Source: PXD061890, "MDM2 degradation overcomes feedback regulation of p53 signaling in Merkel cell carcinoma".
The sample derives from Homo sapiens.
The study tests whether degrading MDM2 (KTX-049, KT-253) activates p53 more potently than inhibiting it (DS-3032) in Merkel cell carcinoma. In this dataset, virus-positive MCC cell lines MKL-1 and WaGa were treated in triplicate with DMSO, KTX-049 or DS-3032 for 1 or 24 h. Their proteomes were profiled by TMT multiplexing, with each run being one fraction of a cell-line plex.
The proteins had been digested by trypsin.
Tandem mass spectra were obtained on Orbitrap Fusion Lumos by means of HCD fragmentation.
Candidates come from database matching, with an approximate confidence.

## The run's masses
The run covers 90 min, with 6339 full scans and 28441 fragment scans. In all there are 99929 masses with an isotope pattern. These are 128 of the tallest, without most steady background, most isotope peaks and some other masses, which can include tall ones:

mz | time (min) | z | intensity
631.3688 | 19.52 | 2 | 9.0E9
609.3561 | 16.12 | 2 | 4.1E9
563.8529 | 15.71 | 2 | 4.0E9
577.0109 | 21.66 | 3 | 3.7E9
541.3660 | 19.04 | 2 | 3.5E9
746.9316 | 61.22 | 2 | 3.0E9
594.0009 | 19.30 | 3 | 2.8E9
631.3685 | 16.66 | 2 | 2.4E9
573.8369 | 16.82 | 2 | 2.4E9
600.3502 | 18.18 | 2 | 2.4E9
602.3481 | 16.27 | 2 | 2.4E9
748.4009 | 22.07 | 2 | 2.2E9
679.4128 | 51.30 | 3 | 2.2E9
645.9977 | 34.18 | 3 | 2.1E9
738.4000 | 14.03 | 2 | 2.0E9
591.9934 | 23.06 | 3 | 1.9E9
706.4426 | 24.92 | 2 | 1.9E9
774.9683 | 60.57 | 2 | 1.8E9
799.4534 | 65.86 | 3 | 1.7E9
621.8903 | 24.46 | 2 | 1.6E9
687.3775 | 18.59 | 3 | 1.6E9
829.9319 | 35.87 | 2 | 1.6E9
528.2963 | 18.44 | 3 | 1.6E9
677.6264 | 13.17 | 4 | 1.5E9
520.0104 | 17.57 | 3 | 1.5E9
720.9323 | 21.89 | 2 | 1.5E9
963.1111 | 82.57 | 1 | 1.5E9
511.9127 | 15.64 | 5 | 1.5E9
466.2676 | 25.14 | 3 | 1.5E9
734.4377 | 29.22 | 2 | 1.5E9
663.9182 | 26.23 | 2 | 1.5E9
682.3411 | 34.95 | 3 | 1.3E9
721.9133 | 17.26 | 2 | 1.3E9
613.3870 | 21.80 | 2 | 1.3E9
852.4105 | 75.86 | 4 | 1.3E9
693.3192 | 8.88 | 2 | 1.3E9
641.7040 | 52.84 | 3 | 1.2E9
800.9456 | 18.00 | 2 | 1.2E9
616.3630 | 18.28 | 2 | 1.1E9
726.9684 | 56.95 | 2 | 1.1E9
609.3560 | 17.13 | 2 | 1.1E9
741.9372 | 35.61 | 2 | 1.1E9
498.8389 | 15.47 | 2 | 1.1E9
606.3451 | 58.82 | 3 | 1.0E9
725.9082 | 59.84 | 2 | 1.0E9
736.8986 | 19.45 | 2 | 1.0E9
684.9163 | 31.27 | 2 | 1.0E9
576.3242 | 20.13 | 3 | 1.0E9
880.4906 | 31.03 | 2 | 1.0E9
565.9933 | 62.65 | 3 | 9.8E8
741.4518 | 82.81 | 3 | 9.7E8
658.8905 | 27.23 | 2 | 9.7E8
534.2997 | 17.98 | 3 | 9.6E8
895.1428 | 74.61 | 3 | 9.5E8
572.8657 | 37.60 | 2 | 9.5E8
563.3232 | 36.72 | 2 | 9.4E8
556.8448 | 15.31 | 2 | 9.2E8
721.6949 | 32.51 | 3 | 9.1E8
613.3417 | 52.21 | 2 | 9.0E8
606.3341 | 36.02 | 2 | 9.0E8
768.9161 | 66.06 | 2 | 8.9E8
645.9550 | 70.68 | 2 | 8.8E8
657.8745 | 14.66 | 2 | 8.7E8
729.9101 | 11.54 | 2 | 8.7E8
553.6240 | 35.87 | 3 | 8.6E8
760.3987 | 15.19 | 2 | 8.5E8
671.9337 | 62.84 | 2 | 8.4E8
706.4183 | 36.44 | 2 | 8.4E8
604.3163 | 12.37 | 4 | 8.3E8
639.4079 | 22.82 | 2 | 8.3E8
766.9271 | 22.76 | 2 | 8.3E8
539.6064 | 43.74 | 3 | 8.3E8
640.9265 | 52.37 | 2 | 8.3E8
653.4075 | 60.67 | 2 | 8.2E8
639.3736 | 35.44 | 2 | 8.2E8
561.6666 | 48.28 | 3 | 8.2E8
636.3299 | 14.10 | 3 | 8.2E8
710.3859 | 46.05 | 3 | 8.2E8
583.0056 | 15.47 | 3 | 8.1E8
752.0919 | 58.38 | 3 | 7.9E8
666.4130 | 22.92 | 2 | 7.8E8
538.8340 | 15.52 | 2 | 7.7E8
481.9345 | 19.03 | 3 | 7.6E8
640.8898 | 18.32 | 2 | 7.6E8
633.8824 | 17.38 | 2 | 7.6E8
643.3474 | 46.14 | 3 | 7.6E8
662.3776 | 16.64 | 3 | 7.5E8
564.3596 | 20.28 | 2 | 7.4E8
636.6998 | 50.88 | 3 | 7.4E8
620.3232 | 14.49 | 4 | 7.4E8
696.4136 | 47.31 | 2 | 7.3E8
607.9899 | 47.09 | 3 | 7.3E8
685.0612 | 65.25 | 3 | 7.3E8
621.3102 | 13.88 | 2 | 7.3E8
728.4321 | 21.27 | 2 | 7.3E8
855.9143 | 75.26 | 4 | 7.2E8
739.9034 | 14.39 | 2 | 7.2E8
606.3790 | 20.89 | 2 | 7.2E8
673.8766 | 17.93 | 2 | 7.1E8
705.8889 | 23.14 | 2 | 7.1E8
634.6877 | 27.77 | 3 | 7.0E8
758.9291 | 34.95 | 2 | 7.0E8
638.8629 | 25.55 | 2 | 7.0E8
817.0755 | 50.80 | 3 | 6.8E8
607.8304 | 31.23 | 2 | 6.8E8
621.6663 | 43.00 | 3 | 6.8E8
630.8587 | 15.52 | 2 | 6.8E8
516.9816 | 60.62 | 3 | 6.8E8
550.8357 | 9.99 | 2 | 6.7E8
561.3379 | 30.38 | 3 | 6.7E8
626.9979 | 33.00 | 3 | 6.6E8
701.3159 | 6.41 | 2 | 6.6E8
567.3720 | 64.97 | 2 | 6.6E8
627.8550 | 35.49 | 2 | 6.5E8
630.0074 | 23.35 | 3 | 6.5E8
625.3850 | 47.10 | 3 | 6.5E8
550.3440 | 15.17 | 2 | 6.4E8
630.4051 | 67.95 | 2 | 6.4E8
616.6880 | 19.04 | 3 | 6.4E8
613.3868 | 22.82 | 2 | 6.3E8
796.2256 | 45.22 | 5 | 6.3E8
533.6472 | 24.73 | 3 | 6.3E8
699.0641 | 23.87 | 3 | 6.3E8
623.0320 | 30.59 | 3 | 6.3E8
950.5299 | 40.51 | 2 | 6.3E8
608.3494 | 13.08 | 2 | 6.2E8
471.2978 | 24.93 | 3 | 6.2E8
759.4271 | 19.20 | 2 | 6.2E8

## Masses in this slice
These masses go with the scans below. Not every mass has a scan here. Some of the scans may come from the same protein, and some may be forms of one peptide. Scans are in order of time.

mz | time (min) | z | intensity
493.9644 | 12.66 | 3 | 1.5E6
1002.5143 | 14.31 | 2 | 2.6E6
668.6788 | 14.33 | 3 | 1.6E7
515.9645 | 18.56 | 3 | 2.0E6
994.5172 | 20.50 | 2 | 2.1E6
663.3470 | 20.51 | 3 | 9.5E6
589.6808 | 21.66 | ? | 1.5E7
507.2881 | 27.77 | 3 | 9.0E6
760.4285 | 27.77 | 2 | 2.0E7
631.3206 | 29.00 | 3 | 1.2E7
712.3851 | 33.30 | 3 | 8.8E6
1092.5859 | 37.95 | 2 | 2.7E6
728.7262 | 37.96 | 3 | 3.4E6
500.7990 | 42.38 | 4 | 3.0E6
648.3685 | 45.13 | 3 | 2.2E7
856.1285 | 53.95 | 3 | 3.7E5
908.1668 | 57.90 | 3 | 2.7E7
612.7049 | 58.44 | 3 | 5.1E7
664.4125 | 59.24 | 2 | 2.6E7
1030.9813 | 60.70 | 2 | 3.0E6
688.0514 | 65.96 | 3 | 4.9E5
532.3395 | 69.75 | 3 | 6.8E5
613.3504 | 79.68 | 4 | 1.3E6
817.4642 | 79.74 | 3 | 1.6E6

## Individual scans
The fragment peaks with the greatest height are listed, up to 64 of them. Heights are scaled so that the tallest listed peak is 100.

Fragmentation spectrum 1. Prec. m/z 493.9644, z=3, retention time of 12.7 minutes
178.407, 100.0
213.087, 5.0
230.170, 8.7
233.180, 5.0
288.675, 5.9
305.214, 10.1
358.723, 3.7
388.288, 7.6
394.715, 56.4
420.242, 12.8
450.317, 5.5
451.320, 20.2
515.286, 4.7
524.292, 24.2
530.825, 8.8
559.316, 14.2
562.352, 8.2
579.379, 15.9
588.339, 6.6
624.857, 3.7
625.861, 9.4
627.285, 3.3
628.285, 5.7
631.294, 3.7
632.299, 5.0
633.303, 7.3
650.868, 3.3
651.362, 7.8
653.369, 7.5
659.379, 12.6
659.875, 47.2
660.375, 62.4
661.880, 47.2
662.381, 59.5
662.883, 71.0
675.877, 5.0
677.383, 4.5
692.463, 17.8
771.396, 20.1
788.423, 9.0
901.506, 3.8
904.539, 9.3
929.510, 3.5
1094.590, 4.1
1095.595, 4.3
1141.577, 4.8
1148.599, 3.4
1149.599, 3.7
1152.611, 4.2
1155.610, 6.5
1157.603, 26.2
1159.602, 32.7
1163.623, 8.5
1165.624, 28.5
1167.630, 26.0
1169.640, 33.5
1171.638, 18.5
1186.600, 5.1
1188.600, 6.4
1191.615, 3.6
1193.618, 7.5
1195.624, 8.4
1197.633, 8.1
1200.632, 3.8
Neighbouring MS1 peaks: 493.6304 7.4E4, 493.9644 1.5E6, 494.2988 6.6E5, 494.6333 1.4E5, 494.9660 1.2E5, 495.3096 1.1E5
Possible sequences:
1. (+304.21)-DRPDIQK(+304.21) (99%)
Source protein: Enoyl-[acyl-carrier-protein] reductase, mitochondrial (MECR, Q9BV79)
Matched peaks:
b2^2+	288.675
whole tag	305.214
b4^2+	394.715
b1	420.242
y1	451.320
b6^2+	515.286
y6^2+	530.825
b2-NH3	559.316
y2-NH3	562.352
y2	579.379
y3	692.463
b4-NH3	771.396
b4	788.423
b5	901.506
y5	904.539

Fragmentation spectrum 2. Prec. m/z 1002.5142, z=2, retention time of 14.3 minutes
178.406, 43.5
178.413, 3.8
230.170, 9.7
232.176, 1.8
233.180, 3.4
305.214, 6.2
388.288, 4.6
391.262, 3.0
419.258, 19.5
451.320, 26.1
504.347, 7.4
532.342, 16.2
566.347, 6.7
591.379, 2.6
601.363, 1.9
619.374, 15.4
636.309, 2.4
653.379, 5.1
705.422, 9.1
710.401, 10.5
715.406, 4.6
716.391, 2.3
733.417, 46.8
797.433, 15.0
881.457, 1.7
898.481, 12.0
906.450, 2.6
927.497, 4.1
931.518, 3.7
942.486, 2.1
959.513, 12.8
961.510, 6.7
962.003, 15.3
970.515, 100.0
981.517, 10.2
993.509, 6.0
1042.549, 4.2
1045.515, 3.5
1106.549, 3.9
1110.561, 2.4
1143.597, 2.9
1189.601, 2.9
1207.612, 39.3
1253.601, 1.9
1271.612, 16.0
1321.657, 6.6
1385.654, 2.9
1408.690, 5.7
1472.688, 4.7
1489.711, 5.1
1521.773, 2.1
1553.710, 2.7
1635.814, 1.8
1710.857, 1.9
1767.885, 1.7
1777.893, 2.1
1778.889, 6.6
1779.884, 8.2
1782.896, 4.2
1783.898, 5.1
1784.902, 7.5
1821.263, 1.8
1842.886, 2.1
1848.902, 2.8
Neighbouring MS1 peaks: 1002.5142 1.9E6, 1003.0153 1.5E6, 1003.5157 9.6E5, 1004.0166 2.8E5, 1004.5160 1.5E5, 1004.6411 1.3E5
Possible sequences:
1. (+304.21)-NLSNPEM(+15.99)TSGSDK(+304.21) (99%)
Source protein: NF-kappa-B-repressing factor (NKRF, O15226)
Matched peaks:
whole tag	305.214
a1	391.262
b1	419.258
y1	451.320
a2	504.347
b2	532.342
y2	566.347
a3	591.379
b3-H2O	601.363
b3	619.374
y9^2+	636.309
y3	653.379
a4	705.422
y4	710.401
b4-H2O	715.406
b4-NH3	716.391
b4	733.417
y5	797.433
y6-NH3	881.457
y6	898.481
a6	931.518
b6-NH3	942.486
b6	959.513
prec-CH4SO^2+	970.515
y7-CH4SO	981.517
prec-H2O^2+	993.509
b7-CH4SO	1042.549
y7	1045.515
b7	1106.549
y8-CH4SO	1110.561
b8-CH4SO	1143.597
y9-CH4SO	1207.612
y9-H2O	1253.601
y9	1271.612
y10-CH4SO	1321.657
y10	1385.654
y11-CH4SO	1408.690
y11	1472.688
b12-CH4SO	1489.711
y12-CH4SO	1521.773
b12	1553.710

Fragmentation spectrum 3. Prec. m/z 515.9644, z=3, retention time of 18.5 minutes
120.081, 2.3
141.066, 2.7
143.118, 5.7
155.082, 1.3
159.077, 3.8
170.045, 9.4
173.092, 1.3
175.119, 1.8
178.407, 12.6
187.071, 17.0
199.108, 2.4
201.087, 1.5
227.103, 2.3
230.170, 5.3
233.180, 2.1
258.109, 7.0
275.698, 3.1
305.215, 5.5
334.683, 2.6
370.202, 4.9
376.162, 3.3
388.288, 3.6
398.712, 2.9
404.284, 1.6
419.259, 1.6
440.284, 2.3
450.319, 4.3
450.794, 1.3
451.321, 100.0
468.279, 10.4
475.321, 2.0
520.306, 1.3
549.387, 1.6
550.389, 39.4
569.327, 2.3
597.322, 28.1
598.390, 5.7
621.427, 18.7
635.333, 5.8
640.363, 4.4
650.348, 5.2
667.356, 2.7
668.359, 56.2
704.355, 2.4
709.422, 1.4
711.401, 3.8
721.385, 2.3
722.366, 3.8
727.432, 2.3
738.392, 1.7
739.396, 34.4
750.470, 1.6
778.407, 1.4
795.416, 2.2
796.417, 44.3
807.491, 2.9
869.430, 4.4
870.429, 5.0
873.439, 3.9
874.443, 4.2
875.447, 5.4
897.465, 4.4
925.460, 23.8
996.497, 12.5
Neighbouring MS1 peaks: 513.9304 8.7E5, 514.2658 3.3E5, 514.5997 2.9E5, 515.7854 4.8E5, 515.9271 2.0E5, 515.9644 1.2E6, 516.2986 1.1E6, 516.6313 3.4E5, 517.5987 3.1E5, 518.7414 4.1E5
Possible sequences:
1. (+304.21)-YEAAGEAVK(+304.21) (99%)
Source protein: NF-kappa-B-repressing factor (NKRF, O15226)
Matched peaks:
int. GE-CO	159.077
int. EA-CO	173.092
int. GE	187.071
int. EA	201.087
int. AGE	258.109
y2^2+	275.698
whole tag	305.215
a1	440.284
y1	451.321
b1	468.279
y2	550.389
a2	569.327
b2	597.322
y3	621.427
a3	640.363
b3-H2O	650.348
b3	668.359
a4	711.401
b4-H2O	721.385
b4	739.396
y4	750.470
b5-H2O	778.407
b5	796.417
y5	807.491
a6	897.465
b6	925.460
b7	996.497

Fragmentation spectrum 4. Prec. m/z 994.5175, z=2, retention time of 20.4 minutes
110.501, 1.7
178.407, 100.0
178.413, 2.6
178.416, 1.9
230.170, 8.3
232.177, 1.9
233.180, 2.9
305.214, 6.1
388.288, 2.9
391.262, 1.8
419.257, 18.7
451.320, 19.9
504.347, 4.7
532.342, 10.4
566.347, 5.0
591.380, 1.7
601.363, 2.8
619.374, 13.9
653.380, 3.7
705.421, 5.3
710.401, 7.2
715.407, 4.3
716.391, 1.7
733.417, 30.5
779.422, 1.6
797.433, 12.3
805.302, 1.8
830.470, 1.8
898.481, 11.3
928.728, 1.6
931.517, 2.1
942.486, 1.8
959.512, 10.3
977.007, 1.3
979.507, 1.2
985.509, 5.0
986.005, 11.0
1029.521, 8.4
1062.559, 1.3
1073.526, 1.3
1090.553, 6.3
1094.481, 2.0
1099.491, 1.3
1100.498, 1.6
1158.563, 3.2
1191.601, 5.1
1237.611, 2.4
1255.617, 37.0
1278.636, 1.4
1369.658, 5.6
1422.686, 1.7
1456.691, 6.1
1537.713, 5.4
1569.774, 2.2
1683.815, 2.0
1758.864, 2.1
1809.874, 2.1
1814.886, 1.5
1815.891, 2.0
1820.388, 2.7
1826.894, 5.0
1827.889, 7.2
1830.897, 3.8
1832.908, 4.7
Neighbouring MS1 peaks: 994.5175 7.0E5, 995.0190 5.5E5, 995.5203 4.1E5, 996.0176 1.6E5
Against scan 2, the neutral mass is about 15.99 Da lighter. The peaks in common include scan 2's b4, b6, y1, y2, y3, y4, y5 and y6. Moved by the same mass: that scan's b7 to 1090.553, b12 to 1537.713, y7 to 1029.521, y9 to 1255.617, y10 to 1369.658.
Possible sequences:
1. (+304.21)-NLSNPEMTSGSDK(+304.21) (99%)
Source protein: NF-kappa-B-repressing factor (NKRF, O15226)
Matched peaks:
whole tag	305.214
a1	391.262
b1	419.257
y1	451.320
a2	504.347
b2	532.342
y2	566.347
a3	591.380
b3-H2O	601.363
b3	619.374
y3	653.380
a4	705.421
y4	710.401
b4-H2O	715.407
b4-NH3	716.391
b4	733.417
y5-H2O	779.422
y5	797.433
b5	830.470
y6	898.481
a6	931.517
b6-NH3	942.486
b6	959.512
prec-H2O^2+	985.509
prec-NH3^2+	986.005
y7	1029.521
a7	1062.559
b7-NH3	1073.526
b7	1090.553
y8	1158.563
b8	1191.601
y9-H2O	1237.611
y9	1255.617
b9	1278.636
y10	1369.658
b11	1422.686
y11	1456.691
b12	1537.713
y12	1569.774

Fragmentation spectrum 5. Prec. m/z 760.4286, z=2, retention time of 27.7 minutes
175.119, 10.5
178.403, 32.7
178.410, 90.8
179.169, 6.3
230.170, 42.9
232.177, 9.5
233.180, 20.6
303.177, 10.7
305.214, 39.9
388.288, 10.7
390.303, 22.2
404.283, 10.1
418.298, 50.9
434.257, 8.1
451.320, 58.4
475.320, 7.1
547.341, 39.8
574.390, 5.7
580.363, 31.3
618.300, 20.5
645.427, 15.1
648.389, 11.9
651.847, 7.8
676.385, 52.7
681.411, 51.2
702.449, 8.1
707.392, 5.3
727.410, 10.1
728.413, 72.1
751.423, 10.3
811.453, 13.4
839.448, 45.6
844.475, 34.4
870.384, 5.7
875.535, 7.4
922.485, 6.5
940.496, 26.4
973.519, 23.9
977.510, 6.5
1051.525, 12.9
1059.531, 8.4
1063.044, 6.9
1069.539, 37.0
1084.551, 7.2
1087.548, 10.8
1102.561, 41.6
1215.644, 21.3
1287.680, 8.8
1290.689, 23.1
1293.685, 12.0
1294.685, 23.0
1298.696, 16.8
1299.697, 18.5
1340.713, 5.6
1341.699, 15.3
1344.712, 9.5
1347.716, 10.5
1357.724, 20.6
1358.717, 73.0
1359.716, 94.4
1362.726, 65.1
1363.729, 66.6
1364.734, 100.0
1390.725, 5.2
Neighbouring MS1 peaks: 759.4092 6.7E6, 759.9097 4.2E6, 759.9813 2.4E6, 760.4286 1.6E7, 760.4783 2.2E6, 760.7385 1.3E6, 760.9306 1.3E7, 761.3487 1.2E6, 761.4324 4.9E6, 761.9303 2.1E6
Possible sequences:
1. (+304.21)-LEEYTEK(+304.21) (99%)
Source protein: Mitochondrial genome maintenance exonuclease 1 (MGME1, Q9BQP7)
Matched peaks:
whole tag	305.214
a1	390.303
b1	418.298
y1	451.320
b2	547.341
y2	580.363
a3	648.389
b3	676.385
y3	681.411
prec-H2O^2+	751.423
a4	811.453
b4	839.448
y4	844.475
b5-H2O	922.485
b5	940.496
y5	973.519
b6-H2O	1051.525
b6	1069.539
y6-H2O	1084.551
y6	1102.561

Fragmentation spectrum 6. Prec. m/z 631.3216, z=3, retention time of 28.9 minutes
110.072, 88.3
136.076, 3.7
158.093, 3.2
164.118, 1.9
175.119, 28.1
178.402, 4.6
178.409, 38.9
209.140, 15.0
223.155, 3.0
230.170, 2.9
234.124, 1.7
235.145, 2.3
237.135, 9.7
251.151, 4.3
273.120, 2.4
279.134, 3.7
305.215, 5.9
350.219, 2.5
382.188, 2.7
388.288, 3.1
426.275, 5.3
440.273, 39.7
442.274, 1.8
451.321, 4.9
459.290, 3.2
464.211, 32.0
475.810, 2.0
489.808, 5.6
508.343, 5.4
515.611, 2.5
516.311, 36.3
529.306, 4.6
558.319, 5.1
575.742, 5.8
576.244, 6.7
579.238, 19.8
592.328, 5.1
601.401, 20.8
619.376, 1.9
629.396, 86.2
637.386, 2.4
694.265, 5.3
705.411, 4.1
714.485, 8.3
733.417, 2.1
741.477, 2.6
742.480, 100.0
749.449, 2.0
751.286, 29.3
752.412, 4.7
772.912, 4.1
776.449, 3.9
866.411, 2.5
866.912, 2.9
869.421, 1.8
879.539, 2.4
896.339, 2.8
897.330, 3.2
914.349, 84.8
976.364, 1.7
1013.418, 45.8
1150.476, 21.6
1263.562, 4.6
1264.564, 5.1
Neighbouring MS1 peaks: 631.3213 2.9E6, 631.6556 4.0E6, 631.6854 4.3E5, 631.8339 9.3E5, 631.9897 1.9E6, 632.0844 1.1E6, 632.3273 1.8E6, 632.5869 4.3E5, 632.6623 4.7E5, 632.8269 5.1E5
Possible sequences:
1. (+304.21)-PGGIIHVYGDDSSDR (99%)
Source protein: C-Jun-amino-terminal kinase-interacting protein 3 (MAPK8IP3, Q9UPT6)
Matched peaks:
imm H	110.072
imm Y	136.076
y1-NH3	158.093
y1	175.119
int. HV-CO	209.140
int. IH-CO	223.155
int. HV	237.135
int. IH	251.151
y2-NH3	273.120
whole tag	305.215
int. IHV	350.219
b6^2+	440.273
b2	459.290
y4	464.211
b7^2+	489.808
b3	516.311
y10^2+	575.742
y10^2+ 13C	576.244
y5	579.238
a4	601.401
b4	629.396
y6	694.265
a5	714.485
b5	742.480
y7	751.286
b6	879.539
y8-H2O	896.339
y8-NH3	897.330
y8	914.349
y9	1013.418
y10	1150.476
y11	1263.562
y11 13C	1264.564

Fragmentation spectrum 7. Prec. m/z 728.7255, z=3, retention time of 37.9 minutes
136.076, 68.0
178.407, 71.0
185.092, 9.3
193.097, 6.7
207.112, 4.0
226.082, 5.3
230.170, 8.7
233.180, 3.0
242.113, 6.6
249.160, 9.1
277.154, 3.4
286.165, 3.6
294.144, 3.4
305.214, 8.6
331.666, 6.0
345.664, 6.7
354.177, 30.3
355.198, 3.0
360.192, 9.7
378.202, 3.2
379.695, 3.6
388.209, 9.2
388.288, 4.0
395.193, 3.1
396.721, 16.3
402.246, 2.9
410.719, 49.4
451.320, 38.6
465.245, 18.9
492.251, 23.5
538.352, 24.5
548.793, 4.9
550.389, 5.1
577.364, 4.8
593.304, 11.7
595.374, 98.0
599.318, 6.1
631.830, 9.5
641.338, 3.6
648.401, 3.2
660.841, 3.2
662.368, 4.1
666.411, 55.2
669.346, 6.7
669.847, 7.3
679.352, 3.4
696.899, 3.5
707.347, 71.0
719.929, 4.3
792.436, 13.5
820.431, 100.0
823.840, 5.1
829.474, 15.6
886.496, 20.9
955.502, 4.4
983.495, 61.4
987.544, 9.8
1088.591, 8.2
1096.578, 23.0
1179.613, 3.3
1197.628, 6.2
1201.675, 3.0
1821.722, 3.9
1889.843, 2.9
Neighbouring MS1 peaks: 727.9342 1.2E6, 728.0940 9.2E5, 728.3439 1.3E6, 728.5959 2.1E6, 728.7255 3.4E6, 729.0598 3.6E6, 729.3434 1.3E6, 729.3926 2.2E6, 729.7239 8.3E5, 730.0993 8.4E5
Possible sequences:
1. (+304.21)-C(+57.02)QNIYLTTGYAGSK(+304.21) (99%)
Source protein: NF-kappa-B-repressing factor (NKRF, O15226)
Matched peaks:
imm Y	136.076
int. IY-CO	249.160
int. IY	277.154
whole tag	305.214
int. YLT-H2O	360.192
int. YLT	378.202
y1	451.320
b1	465.245
y2	538.352
y3-H2O	577.364
b2	593.304
y3	595.374
y4-H2O	648.401
y4	666.411
a3	679.352
b3	707.347
a4	792.436
b4	820.431
y5	829.474
y6	886.496
a5	955.502
b5	983.495
y7	987.544
y8	1088.591
b6	1096.578
b7-H2O	1179.613
b7	1197.628
y9	1201.675

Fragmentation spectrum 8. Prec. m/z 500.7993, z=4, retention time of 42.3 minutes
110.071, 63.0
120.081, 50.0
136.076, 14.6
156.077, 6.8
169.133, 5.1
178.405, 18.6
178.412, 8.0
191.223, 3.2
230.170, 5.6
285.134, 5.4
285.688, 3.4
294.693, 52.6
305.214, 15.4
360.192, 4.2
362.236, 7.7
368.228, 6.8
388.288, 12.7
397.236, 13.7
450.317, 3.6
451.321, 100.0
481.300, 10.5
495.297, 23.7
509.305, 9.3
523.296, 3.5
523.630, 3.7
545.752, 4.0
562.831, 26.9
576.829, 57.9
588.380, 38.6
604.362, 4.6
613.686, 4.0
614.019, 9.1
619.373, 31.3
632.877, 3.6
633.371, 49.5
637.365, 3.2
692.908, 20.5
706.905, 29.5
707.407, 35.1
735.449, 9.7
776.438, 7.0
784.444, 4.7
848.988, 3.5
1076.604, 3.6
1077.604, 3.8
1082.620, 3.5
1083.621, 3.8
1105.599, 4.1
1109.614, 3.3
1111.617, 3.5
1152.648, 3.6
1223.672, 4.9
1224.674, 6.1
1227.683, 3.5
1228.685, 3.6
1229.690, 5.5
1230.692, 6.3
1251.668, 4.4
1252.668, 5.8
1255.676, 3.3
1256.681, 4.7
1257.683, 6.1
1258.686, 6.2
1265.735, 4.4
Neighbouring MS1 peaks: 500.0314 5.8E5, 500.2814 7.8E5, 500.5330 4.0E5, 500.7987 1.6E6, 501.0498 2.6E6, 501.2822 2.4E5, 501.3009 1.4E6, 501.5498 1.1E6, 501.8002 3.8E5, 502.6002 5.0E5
Possible sequences:
1. (+304.21)-GFQRPVYLFHK(+304.21) (99%)
Source protein: 7SK snRNA methylphosphate capping enzyme (MEPCE, Q7L2J0)
Matched peaks:
imm H	110.071
imm F	120.081
imm Y	136.076
int. FH	285.134
y2^2+	294.693
whole tag	305.214
int. PVY	360.192
b1	362.236
y3^2+	368.228
b4^2+	397.236
y1	451.321
b6^2+	495.297
b2	509.305
int. VYLF	523.296
b7^2+	576.829
y2	588.380
y7^2+	604.362
b8^2+	633.371
b3	637.365
b9^2+	706.905
b9^2+ 13C	707.407
y3	735.449
b4-NH3	776.438
b7	1152.648
b8	1265.735

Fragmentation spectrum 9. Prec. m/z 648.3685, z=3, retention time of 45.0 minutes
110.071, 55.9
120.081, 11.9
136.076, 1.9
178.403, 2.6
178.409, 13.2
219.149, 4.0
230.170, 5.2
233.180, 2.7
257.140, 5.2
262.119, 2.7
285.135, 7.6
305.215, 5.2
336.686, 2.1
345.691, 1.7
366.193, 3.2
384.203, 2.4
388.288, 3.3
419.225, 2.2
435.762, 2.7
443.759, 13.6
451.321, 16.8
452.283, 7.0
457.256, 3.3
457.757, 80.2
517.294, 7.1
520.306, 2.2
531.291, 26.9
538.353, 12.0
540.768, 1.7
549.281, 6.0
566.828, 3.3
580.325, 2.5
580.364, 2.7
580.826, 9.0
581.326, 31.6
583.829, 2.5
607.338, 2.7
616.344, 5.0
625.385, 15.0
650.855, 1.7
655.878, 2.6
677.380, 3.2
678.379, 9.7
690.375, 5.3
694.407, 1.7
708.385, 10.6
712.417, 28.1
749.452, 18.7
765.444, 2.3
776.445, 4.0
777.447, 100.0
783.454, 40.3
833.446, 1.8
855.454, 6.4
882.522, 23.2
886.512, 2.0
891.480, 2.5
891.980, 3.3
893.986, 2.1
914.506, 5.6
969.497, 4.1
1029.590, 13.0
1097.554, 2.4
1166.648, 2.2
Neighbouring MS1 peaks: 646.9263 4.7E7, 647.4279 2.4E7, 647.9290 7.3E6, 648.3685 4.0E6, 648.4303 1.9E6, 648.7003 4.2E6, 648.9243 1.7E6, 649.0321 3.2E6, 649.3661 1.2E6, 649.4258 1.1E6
Possible sequences:
1. (+304.21)-FEPVHFVASSSK(+304.21) (99%)
Source protein: NF-kappa-B-repressing factor (NKRF, O15226)
Matched peaks:
imm H	110.071
imm F	120.081
int. HF-CO	257.140
int. HF	285.135
whole tag	305.215
int. VHF	384.203
y1	451.321
b1	452.283
b5^2+	457.757
b6^2+	531.291
y2	538.353
int. PVHFV	580.325
b7^2+	580.826
b2	581.326
y8^2+	583.829
b8-H2O^2+	607.338
b8^2+	616.344
y3	625.385
b9-H2O^2+	650.855
b3	678.379
y4-H2O	694.407
y4	712.417
a4	749.452
y5-H2O	765.444
b4	777.447
y5	783.454
y6	882.522
a5	886.512
b5	914.506
y7	1029.590
y8	1166.648

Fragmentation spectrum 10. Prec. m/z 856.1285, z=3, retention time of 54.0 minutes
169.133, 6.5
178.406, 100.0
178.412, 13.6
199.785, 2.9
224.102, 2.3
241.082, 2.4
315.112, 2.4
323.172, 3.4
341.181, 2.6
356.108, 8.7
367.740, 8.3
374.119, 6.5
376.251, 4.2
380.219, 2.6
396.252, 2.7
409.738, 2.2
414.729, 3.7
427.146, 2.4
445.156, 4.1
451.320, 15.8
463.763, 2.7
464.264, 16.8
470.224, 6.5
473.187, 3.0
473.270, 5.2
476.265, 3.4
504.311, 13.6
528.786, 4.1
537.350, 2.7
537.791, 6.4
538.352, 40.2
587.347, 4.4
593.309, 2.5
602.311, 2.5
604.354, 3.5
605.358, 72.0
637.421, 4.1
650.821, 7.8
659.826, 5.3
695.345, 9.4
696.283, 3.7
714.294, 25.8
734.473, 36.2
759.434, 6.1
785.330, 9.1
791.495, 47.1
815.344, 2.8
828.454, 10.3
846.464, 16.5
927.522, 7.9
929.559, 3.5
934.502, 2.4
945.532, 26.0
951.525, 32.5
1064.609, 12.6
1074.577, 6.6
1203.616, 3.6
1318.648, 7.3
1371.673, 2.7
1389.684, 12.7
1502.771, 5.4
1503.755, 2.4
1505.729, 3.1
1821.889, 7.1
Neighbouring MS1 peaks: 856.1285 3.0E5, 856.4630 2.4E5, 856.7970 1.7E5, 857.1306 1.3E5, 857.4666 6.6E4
Possible sequences:
1. (+304.21)-AQTPGSVEEDALLC(+57.02)GPVSK(+304.21) (99%)
Source protein: Mitochondrial genome maintenance exonuclease 1 (MGME1, Q9BQP7)
Matched peaks:
int. C(+57.02)GP	315.112
int. PGSV	341.181
int. EED-H2O	356.108
y4^2+	367.740
int. EED	374.119
b1	376.251
y5^2+	396.252
int. EEDA	445.156
y1	451.320
int. PGSVE	470.224
int. VEED	473.187
y6^2+	476.265
b2	504.311
y2	538.352
b3-H2O	587.347
b3	605.358
y3	637.421
y4	734.473
b5	759.434
y5	791.495
b6-H2O	828.454
b6	846.464
b7-H2O	927.522
y6-NH3	934.502
b7	945.532
y6	951.525
y7	1064.609
b8	1074.577
b9	1203.616
b10	1318.648
b11-H2O	1371.673
b11	1389.684
b12	1502.771

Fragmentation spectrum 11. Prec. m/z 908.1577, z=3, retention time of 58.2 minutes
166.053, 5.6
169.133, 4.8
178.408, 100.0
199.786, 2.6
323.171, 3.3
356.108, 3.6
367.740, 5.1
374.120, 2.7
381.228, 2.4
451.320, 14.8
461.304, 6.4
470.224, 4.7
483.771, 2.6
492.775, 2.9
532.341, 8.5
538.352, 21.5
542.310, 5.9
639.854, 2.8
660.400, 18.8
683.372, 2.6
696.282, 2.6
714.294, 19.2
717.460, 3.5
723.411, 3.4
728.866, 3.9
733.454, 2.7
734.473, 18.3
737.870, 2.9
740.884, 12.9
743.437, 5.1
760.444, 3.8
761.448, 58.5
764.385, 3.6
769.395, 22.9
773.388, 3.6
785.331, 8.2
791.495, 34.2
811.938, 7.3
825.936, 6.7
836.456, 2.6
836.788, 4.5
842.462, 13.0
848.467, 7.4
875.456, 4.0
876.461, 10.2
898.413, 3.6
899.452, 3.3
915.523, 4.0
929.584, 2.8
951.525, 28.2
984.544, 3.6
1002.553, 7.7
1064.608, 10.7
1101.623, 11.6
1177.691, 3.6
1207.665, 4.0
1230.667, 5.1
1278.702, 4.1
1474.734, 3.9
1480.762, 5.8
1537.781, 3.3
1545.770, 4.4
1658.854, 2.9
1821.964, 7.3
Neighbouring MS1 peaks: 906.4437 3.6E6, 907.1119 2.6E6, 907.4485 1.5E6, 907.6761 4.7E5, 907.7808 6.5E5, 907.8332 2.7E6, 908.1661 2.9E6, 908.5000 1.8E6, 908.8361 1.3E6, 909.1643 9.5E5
Against scan 10, this peptide measures about 156.09 Da heavier. Shared peaks include that scan's y1, y2, y4, y4^2+, y5, y6 and y7. Moved by the same mass: that scan's b1 to 532.341 (b3 here), b2 to 660.400 (b4 here), b3 to 761.448 (b5 here), b5 to 915.523 (b7 here), b6 to 1002.553 (b8 here).
Possible sequences:
1. (+304.21)-GVAQTPGSVEEDALLC(+57.02)GPVSK(+304.21) (99%)
Source protein: Mitochondrial genome maintenance exonuclease 1 (MGME1, Q9BQP7)
Matched peaks:
int. EED-H2O	356.108
y4^2+	367.740
int. EED	374.120
y1	451.320
b2	461.304
int. PGSVE	470.224
b3	532.341
y2	538.352
b4	660.400
a5	733.454
y4	734.473
b5-H2O	743.437
b5	761.448
y5	791.495
b7	915.523
y6	951.525
b8-H2O	984.544
b8	1002.553
y7	1064.608
b9	1101.623
y8	1177.691
b10	1230.667
b12	1474.734
b13	1545.770
b14	1658.854

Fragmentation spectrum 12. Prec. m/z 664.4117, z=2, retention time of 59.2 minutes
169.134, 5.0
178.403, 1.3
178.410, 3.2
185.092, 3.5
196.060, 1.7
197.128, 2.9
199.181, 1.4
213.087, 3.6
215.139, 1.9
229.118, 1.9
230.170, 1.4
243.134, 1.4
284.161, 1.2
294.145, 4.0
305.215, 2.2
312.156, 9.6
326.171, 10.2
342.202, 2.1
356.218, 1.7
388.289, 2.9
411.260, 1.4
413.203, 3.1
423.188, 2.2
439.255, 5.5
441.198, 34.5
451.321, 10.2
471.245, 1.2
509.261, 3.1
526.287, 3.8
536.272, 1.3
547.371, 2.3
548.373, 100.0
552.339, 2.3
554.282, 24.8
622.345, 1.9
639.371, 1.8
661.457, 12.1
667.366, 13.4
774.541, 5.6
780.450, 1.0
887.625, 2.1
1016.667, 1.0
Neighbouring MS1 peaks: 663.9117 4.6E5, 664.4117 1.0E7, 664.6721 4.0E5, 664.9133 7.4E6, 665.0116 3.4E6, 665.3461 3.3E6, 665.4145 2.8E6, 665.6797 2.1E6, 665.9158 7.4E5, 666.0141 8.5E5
Possible sequences:
1. DPVEILIPK(+304.21) (99%)
Source protein: 7SK snRNA methylphosphate capping enzyme (MEPCE, Q7L2J0)
Matched peaks:
int. PV-CO	169.134
a2	185.092
int. PV	197.128
b2	213.087
int. EI-CO	215.139
int. VE	229.118
int. EI	243.134
a3	284.161
b3-H2O	294.145
whole tag	305.215
b3	312.156
int. PVE	326.171
int. VEI	342.202
int. EIL	356.218
a4	413.203
b4-H2O	423.188
int. PVEI	439.255
b4	441.198
y1	451.321
a5	526.287
b5-H2O	536.272
y2	548.373
int. PVEIL	552.339
b5	554.282
a6	639.371
y3	661.457
b6	667.366
y4	774.541
b7	780.450
y5	887.625
y6	1016.667

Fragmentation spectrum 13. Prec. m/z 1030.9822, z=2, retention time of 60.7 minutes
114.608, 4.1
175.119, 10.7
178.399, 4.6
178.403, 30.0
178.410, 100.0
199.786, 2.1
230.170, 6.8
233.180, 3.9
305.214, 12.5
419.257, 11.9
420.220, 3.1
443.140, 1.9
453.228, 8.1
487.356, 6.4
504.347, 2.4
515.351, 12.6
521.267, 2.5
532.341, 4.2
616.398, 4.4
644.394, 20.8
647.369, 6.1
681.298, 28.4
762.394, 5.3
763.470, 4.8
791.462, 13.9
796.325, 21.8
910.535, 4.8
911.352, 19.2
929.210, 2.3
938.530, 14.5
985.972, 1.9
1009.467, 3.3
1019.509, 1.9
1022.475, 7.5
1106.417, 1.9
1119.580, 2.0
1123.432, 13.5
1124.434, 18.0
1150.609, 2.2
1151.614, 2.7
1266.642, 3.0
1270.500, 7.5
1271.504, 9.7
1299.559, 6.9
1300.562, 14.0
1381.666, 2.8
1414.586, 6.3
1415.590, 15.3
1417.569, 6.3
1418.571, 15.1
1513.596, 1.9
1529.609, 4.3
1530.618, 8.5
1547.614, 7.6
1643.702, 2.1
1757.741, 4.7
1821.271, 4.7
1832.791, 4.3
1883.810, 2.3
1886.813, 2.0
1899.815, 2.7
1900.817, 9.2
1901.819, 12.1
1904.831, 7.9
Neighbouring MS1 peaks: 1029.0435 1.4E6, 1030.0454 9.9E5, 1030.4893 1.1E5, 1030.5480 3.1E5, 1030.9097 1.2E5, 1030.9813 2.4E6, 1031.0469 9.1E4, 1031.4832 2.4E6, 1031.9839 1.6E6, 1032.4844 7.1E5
Possible sequences:
1. (+304.21)-PLEFFPDDDC(+57.02)TSSAR (99%)
Source protein: C-Jun-amino-terminal kinase-interacting protein 3 (MAPK8IP3, Q9UPT6)
Matched peaks:
y1	175.119
whole tag	305.214
y4	420.220
int. PDDD	443.140
a2	487.356
b2	515.351
y5	521.267
a3	616.398
b3	644.394
y6	681.298
a4	763.470
b4	791.462
y7	796.325
a5	910.535
y8	911.352
b5	938.530
prec-NH3^2+	1022.475
y10	1123.432
y10 13C	1124.434
b7	1150.609
b7 13C	1151.614
y11	1270.500
y11 13C	1271.504
y12	1417.569

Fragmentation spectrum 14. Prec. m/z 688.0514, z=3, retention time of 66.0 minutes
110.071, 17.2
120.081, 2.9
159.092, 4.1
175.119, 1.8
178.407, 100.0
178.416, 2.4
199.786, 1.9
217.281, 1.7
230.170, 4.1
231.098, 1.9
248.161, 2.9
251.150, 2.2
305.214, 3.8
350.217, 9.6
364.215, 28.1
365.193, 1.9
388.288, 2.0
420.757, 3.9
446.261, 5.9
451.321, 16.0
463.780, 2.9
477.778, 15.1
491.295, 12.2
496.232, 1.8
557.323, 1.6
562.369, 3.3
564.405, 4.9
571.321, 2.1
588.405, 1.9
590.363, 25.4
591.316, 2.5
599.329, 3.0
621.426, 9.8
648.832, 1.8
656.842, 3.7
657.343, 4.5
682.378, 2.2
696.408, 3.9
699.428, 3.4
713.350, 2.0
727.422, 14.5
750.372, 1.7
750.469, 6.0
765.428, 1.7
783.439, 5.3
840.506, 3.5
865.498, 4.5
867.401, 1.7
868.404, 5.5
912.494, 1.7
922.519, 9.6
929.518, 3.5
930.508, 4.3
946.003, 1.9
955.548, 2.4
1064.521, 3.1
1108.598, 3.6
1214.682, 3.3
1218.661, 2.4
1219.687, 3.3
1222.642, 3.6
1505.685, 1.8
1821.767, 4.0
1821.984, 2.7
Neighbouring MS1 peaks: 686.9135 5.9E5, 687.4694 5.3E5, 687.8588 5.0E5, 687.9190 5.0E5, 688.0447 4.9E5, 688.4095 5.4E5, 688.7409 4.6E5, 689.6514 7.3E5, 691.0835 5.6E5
Possible sequences:
1. (+304.21)-WVHLNWGDEGLK(+304.21) (99%)
Source protein: 7SK snRNA methylphosphate capping enzyme (MEPCE, Q7L2J0)
Matched peaks:
imm H	110.071
imm W	159.092
int. HL	251.150
whole tag	305.214
int. VHL	350.217
b3^2+	364.215
int. HLN	365.193
b4^2+	420.757
y1	451.321
b5^2+	477.778
b1	491.295
a2	562.369
y2	564.405
b2	590.363
b7^2+	599.329
y3	621.426
b8^2+	656.842
b8^2+ 13C	657.343
prec-NH3^3+	682.378
a3	699.428
b3	727.422
y4	750.469
b4	840.506
y5	865.498
y6	922.519
y7	1108.598
y8	1222.642

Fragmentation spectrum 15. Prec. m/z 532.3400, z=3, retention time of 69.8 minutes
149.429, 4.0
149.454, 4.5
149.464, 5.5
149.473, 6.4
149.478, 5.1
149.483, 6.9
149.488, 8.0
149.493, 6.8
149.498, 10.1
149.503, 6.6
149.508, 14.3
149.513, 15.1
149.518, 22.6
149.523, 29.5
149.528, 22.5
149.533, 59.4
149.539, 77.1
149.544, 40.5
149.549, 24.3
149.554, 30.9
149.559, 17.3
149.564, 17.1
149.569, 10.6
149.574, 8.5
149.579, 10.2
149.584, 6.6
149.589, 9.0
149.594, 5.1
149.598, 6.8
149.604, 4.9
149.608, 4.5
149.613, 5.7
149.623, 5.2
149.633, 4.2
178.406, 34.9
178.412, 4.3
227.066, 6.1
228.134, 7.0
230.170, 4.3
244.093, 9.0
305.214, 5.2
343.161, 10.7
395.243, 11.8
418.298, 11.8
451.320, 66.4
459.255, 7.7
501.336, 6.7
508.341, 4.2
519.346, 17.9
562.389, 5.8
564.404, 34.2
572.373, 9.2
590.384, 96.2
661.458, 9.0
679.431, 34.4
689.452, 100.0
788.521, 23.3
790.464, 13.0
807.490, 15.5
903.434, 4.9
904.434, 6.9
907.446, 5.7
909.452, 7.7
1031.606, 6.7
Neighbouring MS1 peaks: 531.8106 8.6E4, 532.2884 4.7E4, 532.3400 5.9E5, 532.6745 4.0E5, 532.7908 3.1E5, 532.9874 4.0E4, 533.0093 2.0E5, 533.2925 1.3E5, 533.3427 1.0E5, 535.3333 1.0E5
Possible sequences:
1. (+304.21)-LTAVVQDLK(+304.21) (99%)
Source protein: Protein bicaudal D homolog 1 (BICD1, Q96G01)
Matched peaks:
int. VQ	228.134
int. QD	244.093
whole tag	305.214
int. VQD	343.161
y4-H2O^2+	395.243
b1	418.298
y1	451.320
b2-H2O	501.336
b2	519.346
a3	562.389
y2	564.404
b3-H2O	572.373
b3	590.384
a4	661.458
y3	679.431
b4	689.452
b5	788.521
y4-NH3	790.464
y4	807.490
b7	1031.606

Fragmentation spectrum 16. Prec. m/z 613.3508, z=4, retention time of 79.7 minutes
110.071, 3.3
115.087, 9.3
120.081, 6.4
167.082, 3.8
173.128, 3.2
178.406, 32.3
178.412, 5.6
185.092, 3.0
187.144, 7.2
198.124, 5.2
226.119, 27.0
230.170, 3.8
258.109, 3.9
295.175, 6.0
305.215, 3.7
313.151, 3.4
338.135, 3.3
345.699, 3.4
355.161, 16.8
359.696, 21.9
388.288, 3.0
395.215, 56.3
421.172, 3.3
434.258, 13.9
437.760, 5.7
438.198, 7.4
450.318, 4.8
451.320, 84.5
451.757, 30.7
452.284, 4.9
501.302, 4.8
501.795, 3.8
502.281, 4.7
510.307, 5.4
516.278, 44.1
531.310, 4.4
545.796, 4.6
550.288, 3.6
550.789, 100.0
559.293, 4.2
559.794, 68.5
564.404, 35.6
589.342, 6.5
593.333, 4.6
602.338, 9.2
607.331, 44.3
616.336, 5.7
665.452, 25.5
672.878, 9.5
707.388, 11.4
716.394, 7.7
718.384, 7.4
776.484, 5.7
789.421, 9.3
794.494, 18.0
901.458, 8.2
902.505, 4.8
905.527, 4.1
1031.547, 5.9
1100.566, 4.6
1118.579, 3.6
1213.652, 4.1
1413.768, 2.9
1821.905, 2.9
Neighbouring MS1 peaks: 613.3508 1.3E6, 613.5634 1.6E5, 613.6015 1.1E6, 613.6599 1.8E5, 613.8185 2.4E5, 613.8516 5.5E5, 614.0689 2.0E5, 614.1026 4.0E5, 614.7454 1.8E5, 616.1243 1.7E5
Possible sequences:
1. (+304.21)-FHEALESILSPQETLK(+304.21) (99%)
Source protein: Mitochondrial genome maintenance exonuclease 1 (MGME1, Q9BQP7)
Matched peaks:
imm H	110.071
imm F	120.081
int. SP-H2O	167.082
int. SP	185.092
int. PQ-CO	198.124
int. PQ	226.119
int. QE	258.109
b2^2+	295.175
whole tag	305.215
int. SPQ	313.151
int. PQE	355.161
b3^2+	359.696
b4^2+	395.215
y1	451.320
b5^2+	451.757
b1	452.284
y6-H2O^2+	501.302
y6-NH3^2+	501.795
y6^2+	510.307
b6^2+	516.278
b7-H2O^2+	550.789
b7^2+	559.794
y2	564.404
b2	589.342
b8-H2O^2+	607.331
b8^2+	616.336
y3	665.452
b9^2+	672.878
b10-H2O^2+	707.388
b10^2+	716.394
b3	718.384
y4-H2O	776.484
b4	789.421
y4	794.494
b5	902.505
y5-NH3	905.527
b6	1031.547
b7-H2O	1100.566
b7	1118.579
b8-H2O	1213.652
b10-H2O	1413.768

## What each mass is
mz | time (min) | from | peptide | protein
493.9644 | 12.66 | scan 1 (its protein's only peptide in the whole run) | (+304.21)-DRPDIQK(+304.21) | MECR (rests on one peptide)
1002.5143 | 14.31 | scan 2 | (+304.21)-NLSNPEM(+15.99)TSGSDK(+304.21) | NKRF
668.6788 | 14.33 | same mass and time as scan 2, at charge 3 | (+304.21)-NLSNPEM(+15.99)TSGSDK(+304.21) | NKRF
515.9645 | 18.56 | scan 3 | (+304.21)-YEAAGEAVK(+304.21) | NKRF
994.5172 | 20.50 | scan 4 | (+304.21)-NLSNPEMTSGSDK(+304.21) | NKRF
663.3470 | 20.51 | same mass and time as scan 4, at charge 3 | (+304.21)-NLSNPEMTSGSDK(+304.21) | NKRF
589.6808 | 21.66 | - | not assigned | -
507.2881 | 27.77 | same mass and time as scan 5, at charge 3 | (+304.21)-LEEYTEK(+304.21) | MGME1
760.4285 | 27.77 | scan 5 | (+304.21)-LEEYTEK(+304.21) | MGME1
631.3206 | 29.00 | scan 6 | (+304.21)-PGGIIHVYGDDSSDR | MAPK8IP3
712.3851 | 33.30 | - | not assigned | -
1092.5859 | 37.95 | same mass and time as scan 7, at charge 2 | (+304.21)-C(+57.02)QNIYLTTGYAGSK(+304.21) | NKRF
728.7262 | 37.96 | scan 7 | (+304.21)-C(+57.02)QNIYLTTGYAGSK(+304.21) | NKRF
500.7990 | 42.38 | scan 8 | (+304.21)-GFQRPVYLFHK(+304.21) | MEPCE
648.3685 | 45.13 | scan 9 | (+304.21)-FEPVHFVASSSK(+304.21) | NKRF
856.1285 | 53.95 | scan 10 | (+304.21)-AQTPGSVEEDALLC(+57.02)GPVSK(+304.21) | MGME1
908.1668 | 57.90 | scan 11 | (+304.21)-GVAQTPGSVEEDALLC(+57.02)GPVSK(+304.21) | MGME1
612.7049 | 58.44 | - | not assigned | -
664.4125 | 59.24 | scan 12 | DPVEILIPK(+304.21) | MEPCE
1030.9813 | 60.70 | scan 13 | (+304.21)-PLEFFPDDDC(+57.02)TSSAR | MAPK8IP3
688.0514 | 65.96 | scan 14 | (+304.21)-WVHLNWGDEGLK(+304.21) | MEPCE
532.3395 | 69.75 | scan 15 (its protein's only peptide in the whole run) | (+304.21)-LTAVVQDLK(+304.21) | BICD1 (rests on one peptide)
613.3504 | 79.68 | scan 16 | (+304.21)-FHEALESILSPQETLK(+304.21) | MGME1
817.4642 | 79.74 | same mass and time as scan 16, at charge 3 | (+304.21)-FHEALESILSPQETLK(+304.21) | MGME1

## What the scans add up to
- Scans 2, 3, 4, 7 and 9: 4 peptides of NF-kappa-B-repressing factor (NKRF, O15226). These scans cover residues 57-68, 184-196, 246-259 and 501-509 of its 690 residues.
- Scans 5, 10, 11 and 16: 4 peptides of Mitochondrial genome maintenance exonuclease 1 (MGME1, Q9BQP7). These scans cover residues 64-84, 179-194 and 325-331 of its 344 residues.
- Scans 6 and 13: 2 peptides of C-Jun-amino-terminal kinase-interacting protein 3 (MAPK8IP3, Q9UPT6). These scans cover residues 625-639 and 1200-1214 of its 1336 residues.
- Scans 8, 12 and 14: 3 peptides of 7SK snRNA methylphosphate capping enzyme (MEPCE, Q7L2J0). These scans cover residues 225-233, 586-597 and 673-683 of its 689 residues.